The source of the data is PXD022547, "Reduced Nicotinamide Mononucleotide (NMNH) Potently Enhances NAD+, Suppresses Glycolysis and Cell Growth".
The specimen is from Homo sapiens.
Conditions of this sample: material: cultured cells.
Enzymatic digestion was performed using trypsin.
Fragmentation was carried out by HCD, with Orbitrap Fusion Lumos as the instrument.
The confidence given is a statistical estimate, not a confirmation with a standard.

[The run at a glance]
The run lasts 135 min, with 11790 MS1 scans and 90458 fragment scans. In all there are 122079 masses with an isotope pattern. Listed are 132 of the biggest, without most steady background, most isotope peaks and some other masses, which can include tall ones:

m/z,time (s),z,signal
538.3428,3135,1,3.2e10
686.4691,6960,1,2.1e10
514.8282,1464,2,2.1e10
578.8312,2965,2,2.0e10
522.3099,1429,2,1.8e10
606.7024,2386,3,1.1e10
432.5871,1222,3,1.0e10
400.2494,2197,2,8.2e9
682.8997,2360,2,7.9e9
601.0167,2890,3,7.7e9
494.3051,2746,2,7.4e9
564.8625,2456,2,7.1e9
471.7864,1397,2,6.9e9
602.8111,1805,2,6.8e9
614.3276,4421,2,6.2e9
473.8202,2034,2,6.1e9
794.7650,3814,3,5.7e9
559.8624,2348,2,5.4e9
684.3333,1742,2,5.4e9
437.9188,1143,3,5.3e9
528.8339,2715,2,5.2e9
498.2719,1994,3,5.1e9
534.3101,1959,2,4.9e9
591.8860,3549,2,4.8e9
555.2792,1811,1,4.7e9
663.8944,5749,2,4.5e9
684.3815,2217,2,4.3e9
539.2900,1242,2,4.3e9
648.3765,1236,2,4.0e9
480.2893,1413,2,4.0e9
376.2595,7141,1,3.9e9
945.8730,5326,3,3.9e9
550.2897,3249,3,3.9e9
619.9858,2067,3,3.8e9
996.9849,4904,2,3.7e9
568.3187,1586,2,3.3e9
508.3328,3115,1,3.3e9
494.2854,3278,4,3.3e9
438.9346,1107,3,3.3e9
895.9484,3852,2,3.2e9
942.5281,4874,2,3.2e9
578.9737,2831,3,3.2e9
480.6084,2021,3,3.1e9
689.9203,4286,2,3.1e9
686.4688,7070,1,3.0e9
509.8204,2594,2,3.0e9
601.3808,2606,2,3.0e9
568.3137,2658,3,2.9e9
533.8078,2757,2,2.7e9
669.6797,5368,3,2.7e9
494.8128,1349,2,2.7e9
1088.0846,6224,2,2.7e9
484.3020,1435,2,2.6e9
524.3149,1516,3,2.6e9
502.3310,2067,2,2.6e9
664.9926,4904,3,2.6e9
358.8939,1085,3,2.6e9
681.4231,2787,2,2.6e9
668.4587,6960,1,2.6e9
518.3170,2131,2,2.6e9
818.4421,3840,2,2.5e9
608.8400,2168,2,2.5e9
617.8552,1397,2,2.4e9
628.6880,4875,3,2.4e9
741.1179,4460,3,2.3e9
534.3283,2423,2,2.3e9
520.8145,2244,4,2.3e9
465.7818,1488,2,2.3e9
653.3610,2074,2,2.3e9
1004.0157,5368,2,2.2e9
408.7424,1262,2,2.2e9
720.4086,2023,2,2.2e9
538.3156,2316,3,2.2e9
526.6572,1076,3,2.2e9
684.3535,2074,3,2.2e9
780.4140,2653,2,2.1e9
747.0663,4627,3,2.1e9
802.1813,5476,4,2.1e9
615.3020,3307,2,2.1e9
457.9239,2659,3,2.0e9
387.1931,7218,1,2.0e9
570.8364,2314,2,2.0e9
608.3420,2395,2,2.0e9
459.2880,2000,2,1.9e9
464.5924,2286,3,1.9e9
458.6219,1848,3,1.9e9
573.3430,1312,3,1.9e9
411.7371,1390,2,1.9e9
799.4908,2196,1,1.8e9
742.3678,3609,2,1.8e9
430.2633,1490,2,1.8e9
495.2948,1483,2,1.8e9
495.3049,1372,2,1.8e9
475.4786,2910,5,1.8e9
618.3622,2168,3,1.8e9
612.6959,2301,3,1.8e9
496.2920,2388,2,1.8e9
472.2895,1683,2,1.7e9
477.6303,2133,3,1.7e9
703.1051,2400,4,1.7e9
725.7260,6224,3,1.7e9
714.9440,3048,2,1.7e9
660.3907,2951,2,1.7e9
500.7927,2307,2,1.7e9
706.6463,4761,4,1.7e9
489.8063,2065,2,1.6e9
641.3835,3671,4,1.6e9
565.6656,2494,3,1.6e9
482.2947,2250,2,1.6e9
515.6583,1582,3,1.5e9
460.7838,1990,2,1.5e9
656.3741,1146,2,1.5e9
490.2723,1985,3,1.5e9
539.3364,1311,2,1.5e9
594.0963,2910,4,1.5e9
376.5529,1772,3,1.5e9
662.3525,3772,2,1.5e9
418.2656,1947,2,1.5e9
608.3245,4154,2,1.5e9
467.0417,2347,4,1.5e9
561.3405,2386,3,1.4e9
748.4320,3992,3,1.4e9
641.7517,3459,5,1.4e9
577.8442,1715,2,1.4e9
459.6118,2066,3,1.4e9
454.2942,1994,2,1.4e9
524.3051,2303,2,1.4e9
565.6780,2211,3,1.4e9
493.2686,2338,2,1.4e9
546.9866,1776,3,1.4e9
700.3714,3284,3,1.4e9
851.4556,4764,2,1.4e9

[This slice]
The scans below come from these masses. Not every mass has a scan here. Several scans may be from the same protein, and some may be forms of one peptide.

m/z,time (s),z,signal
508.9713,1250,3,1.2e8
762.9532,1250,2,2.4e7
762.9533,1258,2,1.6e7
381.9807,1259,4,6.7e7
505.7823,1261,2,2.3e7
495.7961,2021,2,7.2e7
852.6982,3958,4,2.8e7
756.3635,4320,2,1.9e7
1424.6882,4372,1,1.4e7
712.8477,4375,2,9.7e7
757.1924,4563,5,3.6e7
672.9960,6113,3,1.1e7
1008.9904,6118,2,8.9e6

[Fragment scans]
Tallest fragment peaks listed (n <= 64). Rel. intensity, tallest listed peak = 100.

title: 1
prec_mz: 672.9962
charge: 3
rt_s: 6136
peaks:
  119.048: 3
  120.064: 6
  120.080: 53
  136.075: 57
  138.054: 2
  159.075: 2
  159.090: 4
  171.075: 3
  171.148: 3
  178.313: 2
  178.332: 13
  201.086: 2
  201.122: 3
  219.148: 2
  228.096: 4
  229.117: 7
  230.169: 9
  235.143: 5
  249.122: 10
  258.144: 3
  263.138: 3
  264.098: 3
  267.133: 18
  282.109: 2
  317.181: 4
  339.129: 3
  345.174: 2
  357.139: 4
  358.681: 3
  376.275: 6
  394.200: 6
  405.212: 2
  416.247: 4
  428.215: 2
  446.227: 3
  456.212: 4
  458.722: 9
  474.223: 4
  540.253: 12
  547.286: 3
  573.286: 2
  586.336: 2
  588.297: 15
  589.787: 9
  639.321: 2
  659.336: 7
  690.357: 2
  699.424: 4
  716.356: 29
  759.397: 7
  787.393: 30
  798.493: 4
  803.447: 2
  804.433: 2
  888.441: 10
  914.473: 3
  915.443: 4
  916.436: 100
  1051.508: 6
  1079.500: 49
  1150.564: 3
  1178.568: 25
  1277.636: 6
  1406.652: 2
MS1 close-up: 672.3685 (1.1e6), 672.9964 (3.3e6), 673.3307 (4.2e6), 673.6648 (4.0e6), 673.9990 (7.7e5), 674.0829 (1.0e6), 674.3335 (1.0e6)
Labelled peaks:
- 120.064: y1
- 267.133: y2
- 416.247: b1
- 588.297: b3
- 659.336: b4
- 716.356: b5
- 787.393: b6
- 916.436: b7
- 1079.500: b8
- 1178.568: b9
- 1277.636: b10
- 249.122: y2-H2O
- 405.212: y4-H2O
- 759.397: a6
- 888.441: a7
- 1051.508: a8
- 159.075: int. TG
- 201.086: int. AE
- 201.122: int. VE-CO
- 229.117: int. VE
- 235.143: int. YV-CO
- 258.144: int. TGV
- 263.138: int. YV
- 345.174: int. STGV
- 120.080: immonium F
- 136.075: immonium Y
- 159.090: immonium W
- 230.169: intact tag
Proposed peptide: (tmt)-WGDAGAEYVVESTGVFT
Confidence: 99%

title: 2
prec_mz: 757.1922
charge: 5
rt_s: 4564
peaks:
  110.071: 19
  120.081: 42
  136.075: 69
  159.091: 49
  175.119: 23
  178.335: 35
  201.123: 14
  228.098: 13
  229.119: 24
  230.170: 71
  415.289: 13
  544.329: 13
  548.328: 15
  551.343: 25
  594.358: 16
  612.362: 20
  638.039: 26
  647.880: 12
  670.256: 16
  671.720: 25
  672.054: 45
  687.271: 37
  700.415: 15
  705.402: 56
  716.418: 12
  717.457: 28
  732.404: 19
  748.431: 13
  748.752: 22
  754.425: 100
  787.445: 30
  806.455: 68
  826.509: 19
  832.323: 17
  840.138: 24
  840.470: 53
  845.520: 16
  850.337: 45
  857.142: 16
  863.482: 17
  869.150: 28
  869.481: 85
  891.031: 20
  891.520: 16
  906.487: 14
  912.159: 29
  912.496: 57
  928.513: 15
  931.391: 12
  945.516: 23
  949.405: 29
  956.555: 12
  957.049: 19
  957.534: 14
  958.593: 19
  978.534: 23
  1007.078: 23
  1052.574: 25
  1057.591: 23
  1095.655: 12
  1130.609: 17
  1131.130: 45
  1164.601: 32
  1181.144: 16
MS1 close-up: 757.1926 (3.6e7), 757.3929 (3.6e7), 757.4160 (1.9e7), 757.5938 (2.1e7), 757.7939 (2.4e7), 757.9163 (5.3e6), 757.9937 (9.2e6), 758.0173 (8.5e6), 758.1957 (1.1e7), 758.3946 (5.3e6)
Labelled peaks:
- 175.119: y1
- 717.457: y5
- 845.520: y6
- 958.593: y7
- 1095.655: y8
- 548.328: y8 2+
- 612.362: y10 2+
- 647.880: y11 2+
- 826.509: y12 2+
- 551.343: y12 3+
- 891.031: y13 2+
- 594.358: y13 3+
- 956.555: y14 2+
- 638.039: y14 3+
- 1007.078: y15 2+
- 671.720: y15 3+
- 1057.591: y16 2+
- 705.402: y16 3+
- 1131.130: y17 2+
- 754.425: y17 3+
- 787.445: y18 3+
- 806.455: y19 3+
- 840.138: y20 3+
- 869.150: y21 3+
- 912.159: y22 3+
- 687.271: b7
- 850.337: b8
- 949.405: b9
- 832.323: b8-H2O
- 931.391: b9-H2O
- 201.123: int. VE-CO
- 229.119: int. VE
- 110.071: immonium H
- 120.081: immonium F
- 136.075: immonium Y
- 159.091: immonium W
- 230.170: intact tag
- 672.054: y15 3+ iso1
- 840.470: y20 3+ iso1
- 869.481: y21 3+ iso1
- 912.496: y22 3+ iso1
- 957.049: y14 2+ iso1
Proposed peptide: WGDAGAEYVVESTGVFTTMEK(tmt)AGAHLQGGAK(tmt)R
Confidence: 99%

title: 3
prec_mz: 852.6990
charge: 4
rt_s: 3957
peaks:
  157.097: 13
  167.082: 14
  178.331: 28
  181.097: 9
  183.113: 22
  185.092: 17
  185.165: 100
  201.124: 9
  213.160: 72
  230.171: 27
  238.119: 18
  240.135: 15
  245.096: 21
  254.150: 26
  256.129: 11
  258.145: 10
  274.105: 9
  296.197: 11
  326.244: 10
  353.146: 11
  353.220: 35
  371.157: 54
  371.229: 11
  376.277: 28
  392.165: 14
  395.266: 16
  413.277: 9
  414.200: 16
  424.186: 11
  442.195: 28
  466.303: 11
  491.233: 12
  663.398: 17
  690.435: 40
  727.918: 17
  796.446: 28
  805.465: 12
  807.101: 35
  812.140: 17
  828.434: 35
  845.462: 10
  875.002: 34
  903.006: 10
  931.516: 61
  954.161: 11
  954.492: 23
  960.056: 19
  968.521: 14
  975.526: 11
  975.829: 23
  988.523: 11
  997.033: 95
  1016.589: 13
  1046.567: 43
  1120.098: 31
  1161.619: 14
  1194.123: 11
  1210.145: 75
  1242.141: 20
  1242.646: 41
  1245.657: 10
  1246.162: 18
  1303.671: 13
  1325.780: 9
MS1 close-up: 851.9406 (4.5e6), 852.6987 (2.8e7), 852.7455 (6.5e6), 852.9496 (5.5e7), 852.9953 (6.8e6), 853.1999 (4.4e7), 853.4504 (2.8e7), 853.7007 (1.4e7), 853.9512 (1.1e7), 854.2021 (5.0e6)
Labelled peaks:
- 376.277: y1
- 690.435: y4
- 805.465: y5
- 968.521: y6
- 1325.780: y7
- 663.398: y7 2+
- 727.918: y8 2+
- 796.446: y9 2+
- 903.006: y11 2+
- 931.516: y12 2+
- 997.033: y13 2+
- 1046.567: y14 2+
- 1120.098: y15 2+
- 1242.141: y17 2+
- 828.434: y17 3+
- 213.160: b2
- 326.244: b3
- 413.277: b4
- 988.523: y13-NH3 2+
- 1210.145: y17-CH4SO 2+
- 395.266: b4-H2O
- 466.303: b5-H2O
- 185.165: a2
- 157.097: int. GV
- 167.082: int. PS-H2O
- 183.113: int. IS-H2O
- 185.092: int. PS
- 201.124: int. IS
- 238.119: int. SAP-H2O
- 245.096: int. PM(ox)
- 256.129: int. SAP
- 274.105: int. SAD
- 371.157: int. PSAD
- 392.165: int. PM(ox)F
- 442.195: int. PSADA
- 491.233: int. PM(ox)FV
- 230.171: intact tag
- 1242.646: y17 2+ iso1
Proposed peptide: VIISAPSADAPM(ox)FVMGVNHEK(tmt)YDNSLK(tmt)
Confidence: 95%

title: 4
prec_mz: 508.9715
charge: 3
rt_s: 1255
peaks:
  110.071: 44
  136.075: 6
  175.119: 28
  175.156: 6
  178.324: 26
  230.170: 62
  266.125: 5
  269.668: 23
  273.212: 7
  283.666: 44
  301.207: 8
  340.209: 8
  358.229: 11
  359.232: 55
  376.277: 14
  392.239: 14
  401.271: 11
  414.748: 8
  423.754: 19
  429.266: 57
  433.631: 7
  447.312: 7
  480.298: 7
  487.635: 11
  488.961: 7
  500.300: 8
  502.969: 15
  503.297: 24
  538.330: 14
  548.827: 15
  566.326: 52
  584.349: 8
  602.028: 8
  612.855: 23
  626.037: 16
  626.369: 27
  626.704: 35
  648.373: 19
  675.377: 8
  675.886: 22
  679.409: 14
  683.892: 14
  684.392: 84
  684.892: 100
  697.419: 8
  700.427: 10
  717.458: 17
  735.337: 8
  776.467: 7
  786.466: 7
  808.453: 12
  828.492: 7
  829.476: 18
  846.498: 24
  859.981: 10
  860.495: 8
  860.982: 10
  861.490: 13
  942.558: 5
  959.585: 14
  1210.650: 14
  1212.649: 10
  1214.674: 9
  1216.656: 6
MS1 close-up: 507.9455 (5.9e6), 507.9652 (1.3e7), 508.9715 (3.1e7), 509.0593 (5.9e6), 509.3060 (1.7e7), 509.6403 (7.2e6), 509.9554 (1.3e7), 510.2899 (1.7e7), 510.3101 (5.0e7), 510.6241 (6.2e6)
Labelled peaks:
- 175.119: y1
- 717.458: y5
- 359.232: y5 2+
- 846.498: y6
- 423.754: y6 2+
- 959.585: y7
- 480.298: y7 2+
- 548.827: y8 2+
- 584.349: y9 2+
- 612.855: y10 2+
- 301.207: b1
- 358.229: b2
- 429.266: b3
- 566.326: b4
- 283.666: b4 2+
- 679.409: b5
- 340.209: b5 2+
- 808.453: b6
- 700.427: y5-NH3
- 829.476: y6-NH3
- 942.558: y7-NH3
- 273.212: a1
- 401.271: a3
- 538.330: a4
- 502.969: prec-H2O 3+
- 503.297: prec-NH3 3+
- 266.125: int. GAH
- 110.071: immonium H
- 230.170: intact tag
Proposed peptide: (tmt)-AGAHLQ(deam)GGAK(tmt)R
Confidence: 99%

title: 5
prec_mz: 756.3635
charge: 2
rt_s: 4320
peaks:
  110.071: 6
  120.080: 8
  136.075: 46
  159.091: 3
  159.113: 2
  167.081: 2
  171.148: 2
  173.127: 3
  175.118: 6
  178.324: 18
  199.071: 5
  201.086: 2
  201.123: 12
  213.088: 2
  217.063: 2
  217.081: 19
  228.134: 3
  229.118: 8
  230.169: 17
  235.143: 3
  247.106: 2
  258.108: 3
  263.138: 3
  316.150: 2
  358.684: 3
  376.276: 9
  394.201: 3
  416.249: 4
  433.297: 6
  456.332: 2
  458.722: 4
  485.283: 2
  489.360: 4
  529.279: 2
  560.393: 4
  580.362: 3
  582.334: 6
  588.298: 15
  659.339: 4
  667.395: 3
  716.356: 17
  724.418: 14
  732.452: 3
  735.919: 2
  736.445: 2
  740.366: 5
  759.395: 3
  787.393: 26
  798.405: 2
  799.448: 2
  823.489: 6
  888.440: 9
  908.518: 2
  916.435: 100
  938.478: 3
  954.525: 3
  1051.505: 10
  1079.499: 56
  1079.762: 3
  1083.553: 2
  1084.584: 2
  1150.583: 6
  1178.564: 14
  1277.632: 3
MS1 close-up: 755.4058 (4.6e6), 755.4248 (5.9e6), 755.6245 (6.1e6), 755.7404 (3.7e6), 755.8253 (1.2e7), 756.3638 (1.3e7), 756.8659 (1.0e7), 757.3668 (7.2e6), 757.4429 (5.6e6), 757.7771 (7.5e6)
Against scan 1, the neutral mass is about 505.25 Da lighter. Recurring here: that scan's b3, b4, b5, b6, b7, b8, b9 and b10.
Labelled peaks:
- 416.249: b1
- 588.298: b3
- 659.339: b4
- 716.356: b5
- 787.393: b6
- 916.435: b7
- 1079.499: b8
- 1178.564: b9
- 1277.632: b10
- 217.081: y2-H2O
- 316.150: y3-H2O
- 759.395: a6
- 888.440: a7
- 1051.505: a8
- 201.086: int. AE
- 201.123: int. VE-CO
- 229.118: int. VE
- 235.143: int. YV-CO
- 258.108: int. GAE
- 263.138: int. YV
- 136.075: immonium Y
- 159.091: immonium W
- 230.169: intact tag
Proposed peptide: (tmt)-WGDAGAEYVVES
Confidence: 99%

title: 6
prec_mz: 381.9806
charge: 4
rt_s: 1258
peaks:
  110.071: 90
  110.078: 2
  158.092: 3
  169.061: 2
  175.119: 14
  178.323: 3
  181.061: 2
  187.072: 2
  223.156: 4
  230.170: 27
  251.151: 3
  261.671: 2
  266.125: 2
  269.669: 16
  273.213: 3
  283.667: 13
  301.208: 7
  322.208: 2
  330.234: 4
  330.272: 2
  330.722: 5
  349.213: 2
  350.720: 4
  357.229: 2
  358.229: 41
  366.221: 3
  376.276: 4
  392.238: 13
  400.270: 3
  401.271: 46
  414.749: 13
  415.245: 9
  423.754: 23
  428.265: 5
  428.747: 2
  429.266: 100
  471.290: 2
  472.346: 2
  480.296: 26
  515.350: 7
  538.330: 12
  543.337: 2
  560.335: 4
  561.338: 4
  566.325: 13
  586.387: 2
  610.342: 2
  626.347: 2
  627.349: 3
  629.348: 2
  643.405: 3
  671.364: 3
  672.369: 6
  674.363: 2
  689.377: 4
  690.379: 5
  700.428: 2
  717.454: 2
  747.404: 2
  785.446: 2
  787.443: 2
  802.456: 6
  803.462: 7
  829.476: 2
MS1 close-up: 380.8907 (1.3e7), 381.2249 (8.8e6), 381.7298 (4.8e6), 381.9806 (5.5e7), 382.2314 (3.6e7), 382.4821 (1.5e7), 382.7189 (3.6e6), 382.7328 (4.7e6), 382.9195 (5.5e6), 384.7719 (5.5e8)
Same neutral mass as scan 4, at another charge and at about the same time. The peaks in common include scan 4's b2, b3, b4, b4 2+, y1, y5, y6 2+ and y7 2+.
Labelled peaks:
- 175.119: y1
- 330.722: y4 2+
- 717.454: y5
- 423.754: y6 2+
- 480.296: y7 2+
- 366.221: y8 3+
- 301.208: b1
- 358.229: b2
- 429.266: b3
- 566.325: b4
- 283.667: b4 2+
- 158.092: y1-NH3
- 515.350: y2-NH3
- 586.387: y3-NH3
- 643.405: y4-NH3
- 322.208: y4-NH3 2+
- 700.428: y5-NH3
- 350.720: y5-NH3 2+
- 829.476: y6-NH3
- 415.245: y6-NH3 2+
- 273.213: a1
- 330.234: a2
- 401.271: a3
- 538.330: a4
- 187.072: int. Q(deam)G
- 223.156: int. HL-CO
- 251.151: int. HL
- 266.125: int. GAH
- 110.071: immonium H
- 230.170: intact tag
Proposed peptide: (tmt)-AGAHLQ(deam)GGAK(tmt)R
Confidence: 98%

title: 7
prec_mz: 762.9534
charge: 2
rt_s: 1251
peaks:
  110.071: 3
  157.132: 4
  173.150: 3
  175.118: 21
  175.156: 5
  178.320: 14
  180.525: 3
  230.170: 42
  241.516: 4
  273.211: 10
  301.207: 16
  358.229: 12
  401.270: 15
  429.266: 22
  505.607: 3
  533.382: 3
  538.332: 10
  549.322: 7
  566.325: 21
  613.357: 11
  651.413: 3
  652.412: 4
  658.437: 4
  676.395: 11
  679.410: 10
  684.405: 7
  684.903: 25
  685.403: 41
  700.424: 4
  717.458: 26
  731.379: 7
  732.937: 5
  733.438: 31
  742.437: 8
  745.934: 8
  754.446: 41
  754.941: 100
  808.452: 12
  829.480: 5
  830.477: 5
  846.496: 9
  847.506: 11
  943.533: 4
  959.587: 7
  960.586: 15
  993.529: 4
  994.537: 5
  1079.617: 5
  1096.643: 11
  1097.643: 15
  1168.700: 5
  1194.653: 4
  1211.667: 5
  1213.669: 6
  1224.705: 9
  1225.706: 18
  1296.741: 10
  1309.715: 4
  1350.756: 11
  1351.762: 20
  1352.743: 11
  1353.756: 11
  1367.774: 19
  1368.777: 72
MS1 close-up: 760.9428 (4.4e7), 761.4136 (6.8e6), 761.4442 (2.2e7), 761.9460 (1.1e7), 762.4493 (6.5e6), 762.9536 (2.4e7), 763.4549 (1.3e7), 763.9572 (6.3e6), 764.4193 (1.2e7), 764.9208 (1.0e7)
Same neutral mass as scan 4, at another charge and at about the same time. Shared peaks include that scan's b3, b4, b5, b6, y1, y5, y6 and y7.
Labelled peaks:
- 175.118: y1
- 717.458: y5
- 846.496: y6
- 959.587: y7
- 1096.643: y8
- 1224.705: y10
- 301.207: b1
- 358.229: b2
- 429.266: b3
- 566.325: b4
- 679.410: b5
- 808.452: b6
- 993.529: b9
- 700.424: y5-NH3
- 829.480: y6-NH3
- 1079.617: y8-NH3
- 273.211: a1
- 401.270: a3
- 538.332: a4
- 651.413: a5
- 754.446: prec-NH3 2+
- 110.071: immonium H
- 230.170: intact tag
- 830.477: y6-NH3 iso1
- 994.537: b9 iso1
- 1097.643: y8 iso1
Proposed peptide: (tmt)-AGAHLQ(deam)GGAK(tmt)R
Confidence: 99%

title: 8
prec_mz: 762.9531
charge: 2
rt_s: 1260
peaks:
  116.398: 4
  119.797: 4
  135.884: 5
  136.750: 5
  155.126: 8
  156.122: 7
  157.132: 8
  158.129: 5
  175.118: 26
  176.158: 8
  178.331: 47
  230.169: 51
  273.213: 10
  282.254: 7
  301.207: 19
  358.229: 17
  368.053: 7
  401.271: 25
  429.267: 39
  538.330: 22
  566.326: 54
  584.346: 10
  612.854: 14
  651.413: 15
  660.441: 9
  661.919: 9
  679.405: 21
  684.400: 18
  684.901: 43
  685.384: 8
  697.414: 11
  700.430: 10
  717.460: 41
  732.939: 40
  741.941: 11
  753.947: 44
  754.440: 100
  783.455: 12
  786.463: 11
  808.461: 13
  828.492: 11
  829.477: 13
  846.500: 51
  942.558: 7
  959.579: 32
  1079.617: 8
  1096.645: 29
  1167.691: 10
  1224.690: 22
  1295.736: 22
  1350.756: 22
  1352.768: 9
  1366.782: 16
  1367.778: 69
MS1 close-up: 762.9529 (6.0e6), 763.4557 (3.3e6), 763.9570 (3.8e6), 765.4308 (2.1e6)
The same precursor as scan 7 and at about the same time. The peaks in common include that scan's b5, b6, y1, y5, y6, y7, y8 and y10.
Labelled peaks:
- 175.118: y1
- 660.441: y4
- 717.460: y5
- 846.500: y6
- 959.579: y7
- 1096.645: y8
- 1167.691: y9
- 584.346: y9 2+
- 1224.690: y10
- 612.854: y10 2+
- 301.207: b1
- 358.229: b2
- 429.267: b3
- 566.326: b4
- 679.405: b5
- 808.461: b6
- 700.430: y5-NH3
- 829.477: y6-NH3
- 942.558: y7-NH3
- 1079.617: y8-NH3
- 273.213: a1
- 401.271: a3
- 538.330: a4
- 651.413: a5
- 753.947: prec-H2O 2+
- 754.440: prec-NH3 2+
- 230.169: intact tag
Proposed peptide: (tmt)-AGAHLQ(deam)GGAK(tmt)R
Confidence: 99%

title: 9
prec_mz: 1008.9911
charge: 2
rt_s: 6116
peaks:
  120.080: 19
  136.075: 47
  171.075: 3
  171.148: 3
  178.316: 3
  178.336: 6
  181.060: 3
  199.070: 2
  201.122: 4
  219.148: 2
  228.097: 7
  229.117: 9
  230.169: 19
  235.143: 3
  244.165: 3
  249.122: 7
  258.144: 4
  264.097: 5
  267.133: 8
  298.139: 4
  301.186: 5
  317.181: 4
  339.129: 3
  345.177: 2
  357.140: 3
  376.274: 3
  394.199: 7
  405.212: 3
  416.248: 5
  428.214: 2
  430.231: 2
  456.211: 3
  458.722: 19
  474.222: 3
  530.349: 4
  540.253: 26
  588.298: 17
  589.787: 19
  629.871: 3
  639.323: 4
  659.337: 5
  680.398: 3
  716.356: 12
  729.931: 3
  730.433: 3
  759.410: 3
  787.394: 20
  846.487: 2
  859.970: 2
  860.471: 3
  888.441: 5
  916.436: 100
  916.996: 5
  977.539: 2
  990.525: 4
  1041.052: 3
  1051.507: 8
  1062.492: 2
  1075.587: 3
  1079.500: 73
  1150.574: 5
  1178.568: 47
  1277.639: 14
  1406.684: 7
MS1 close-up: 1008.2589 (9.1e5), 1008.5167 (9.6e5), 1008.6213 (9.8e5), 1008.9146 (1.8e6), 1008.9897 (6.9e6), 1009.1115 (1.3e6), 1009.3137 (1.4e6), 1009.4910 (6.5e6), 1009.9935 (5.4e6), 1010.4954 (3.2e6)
The same neutral mass as scan 1, at another charge and at about the same time. The peaks in common include scan 1's b4, b5, b6, b7, b8, b9, b10 and y2.
Labelled peaks:
- 267.133: y2
- 416.248: b1
- 588.298: b3
- 659.337: b4
- 716.356: b5
- 787.394: b6
- 916.436: b7
- 1079.500: b8
- 1178.568: b9
- 1277.639: b10
- 1406.684: b11
- 249.122: y2-H2O
- 405.212: y4-H2O
- 888.441: a7
- 1051.507: a8
- 1150.574: a9
- 201.122: int. VE-CO
- 229.117: int. VE
- 258.144: int. TGV
- 345.177: int. STGV
- 120.080: immonium F
- 136.075: immonium Y
- 230.169: intact tag
Proposed peptide: (tmt)-WGDAGAEYVVESTGVFT
Confidence: 99%

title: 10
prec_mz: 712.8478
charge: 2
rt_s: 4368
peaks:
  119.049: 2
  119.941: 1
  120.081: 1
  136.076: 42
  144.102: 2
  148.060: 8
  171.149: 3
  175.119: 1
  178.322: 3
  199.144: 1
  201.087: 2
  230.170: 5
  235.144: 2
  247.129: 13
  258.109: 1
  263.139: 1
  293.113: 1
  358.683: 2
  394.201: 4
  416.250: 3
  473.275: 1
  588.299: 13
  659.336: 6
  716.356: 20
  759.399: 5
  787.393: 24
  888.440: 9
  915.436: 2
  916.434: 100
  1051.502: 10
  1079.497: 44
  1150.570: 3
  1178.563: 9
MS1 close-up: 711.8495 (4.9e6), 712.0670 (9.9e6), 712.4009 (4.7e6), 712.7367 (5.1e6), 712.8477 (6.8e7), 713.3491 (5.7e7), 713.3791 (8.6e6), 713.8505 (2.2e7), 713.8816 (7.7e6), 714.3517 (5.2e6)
Relative to scan 5, this peptide measures about 87.03 Da lighter. Recurring here: scan 5's b1, b3, b4, b5, b6, b7, b8 and b9.
Labelled peaks:
- 148.060: y1
- 247.129: y2
- 416.250: b1
- 473.275: b2
- 588.299: b3
- 659.336: b4
- 716.356: b5
- 787.393: b6
- 916.434: b7
- 1079.497: b8
- 1178.563: b9
- 759.399: a6
- 888.440: a7
- 1051.502: a8
- 1150.570: a9
- 171.149: int. VV-CO
- 199.144: int. VV
- 201.087: int. AE
- 235.144: int. YV-CO
- 258.109: int. GAE
- 263.139: int. YV
- 293.113: int. EY
- 136.076: immonium Y
- 230.170: intact tag
Proposed peptide: (tmt)-WGDAGAEYVVE
Confidence: 99%

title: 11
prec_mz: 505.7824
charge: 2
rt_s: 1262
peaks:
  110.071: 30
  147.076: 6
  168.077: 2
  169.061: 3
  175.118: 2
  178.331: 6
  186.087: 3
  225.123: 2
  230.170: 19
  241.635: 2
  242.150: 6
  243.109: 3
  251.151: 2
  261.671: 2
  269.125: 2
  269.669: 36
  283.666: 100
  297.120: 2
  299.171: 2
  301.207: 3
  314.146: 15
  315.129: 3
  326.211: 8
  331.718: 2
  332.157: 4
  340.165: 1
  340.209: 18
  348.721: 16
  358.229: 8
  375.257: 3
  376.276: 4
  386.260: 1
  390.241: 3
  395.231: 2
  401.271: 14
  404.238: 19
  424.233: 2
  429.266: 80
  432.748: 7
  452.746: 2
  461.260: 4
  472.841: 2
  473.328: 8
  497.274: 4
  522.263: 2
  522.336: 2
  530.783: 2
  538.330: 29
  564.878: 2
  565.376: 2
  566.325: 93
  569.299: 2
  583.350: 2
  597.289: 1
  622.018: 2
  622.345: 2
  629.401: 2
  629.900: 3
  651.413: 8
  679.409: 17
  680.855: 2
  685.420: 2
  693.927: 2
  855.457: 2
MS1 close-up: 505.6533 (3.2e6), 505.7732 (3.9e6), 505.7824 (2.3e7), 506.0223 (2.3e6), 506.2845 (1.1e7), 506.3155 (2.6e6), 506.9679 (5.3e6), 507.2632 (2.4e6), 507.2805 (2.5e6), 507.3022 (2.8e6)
Against scan 8, this peptide measures about 514.34 Da lighter. The peaks in common include scan 8's b1, b2, b3, b4 and b5. Moved by the same mass: scan 8's y6 to 332.157 (y4 here).
Labelled peaks:
- 147.076: y2
- 332.157: y4
- 301.207: b1
- 358.229: b2
- 429.266: b3
- 566.325: b4
- 283.666: b4 2+
- 679.409: b5
- 340.209: b5 2+
- 404.238: b6 2+
- 432.748: b7 2+
- 461.260: b8 2+
- 186.087: y3-H2O
- 314.146: y4-H2O
- 315.129: y4-NH3
- 395.231: b6-H2O 2+
- 424.233: b7-NH3 2+
- 452.746: b8-NH3 2+
- 401.271: a3
- 538.330: a4
- 651.413: a5
- 497.274: prec-NH3 2+
- 242.150: int. LQ
- 243.109: int. QGG
- 251.151: int. HL
- 299.171: int. LQG
- 110.071: immonium H
- 230.170: intact tag
Proposed peptide: (tmt)-AGAHLQGGA
Confidence: 99%

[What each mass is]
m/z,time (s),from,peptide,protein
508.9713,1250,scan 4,(tmt)-AGAHLQ(deam)GGAK(tmt)R,GAPDH
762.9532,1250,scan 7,(tmt)-AGAHLQ(deam)GGAK(tmt)R,GAPDH
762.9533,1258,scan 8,(tmt)-AGAHLQ(deam)GGAK(tmt)R,GAPDH
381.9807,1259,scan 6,(tmt)-AGAHLQ(deam)GGAK(tmt)R,GAPDH
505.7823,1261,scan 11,(tmt)-AGAHLQGGA,GAPDH
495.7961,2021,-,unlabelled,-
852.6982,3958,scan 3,VIISAPSADAPM(ox)FVMGVNHEK(tmt)YDNSLK(tmt),GAPDH
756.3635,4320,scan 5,(tmt)-WGDAGAEYVVES,GAPDH
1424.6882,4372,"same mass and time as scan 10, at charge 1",(tmt)-WGDAGAEYVVE,GAPDH
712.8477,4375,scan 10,(tmt)-WGDAGAEYVVE,GAPDH
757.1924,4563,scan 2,WGDAGAEYVVESTGVFTTMEK(tmt)AGAHLQGGAK(tmt)R,GAPDH
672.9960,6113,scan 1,(tmt)-WGDAGAEYVVESTGVFT,GAPDH
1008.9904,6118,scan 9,(tmt)-WGDAGAEYVVESTGVFT,GAPDH

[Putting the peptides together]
- Scans 1, 2, 3, 4, 5, 6, 7, 8, 9, 10 and 11: 7 peptides of Glyceraldehyde-3-phosphate dehydrogenase (GAPDH, P04406). These scans cover residues 87-145 of its 335 residues.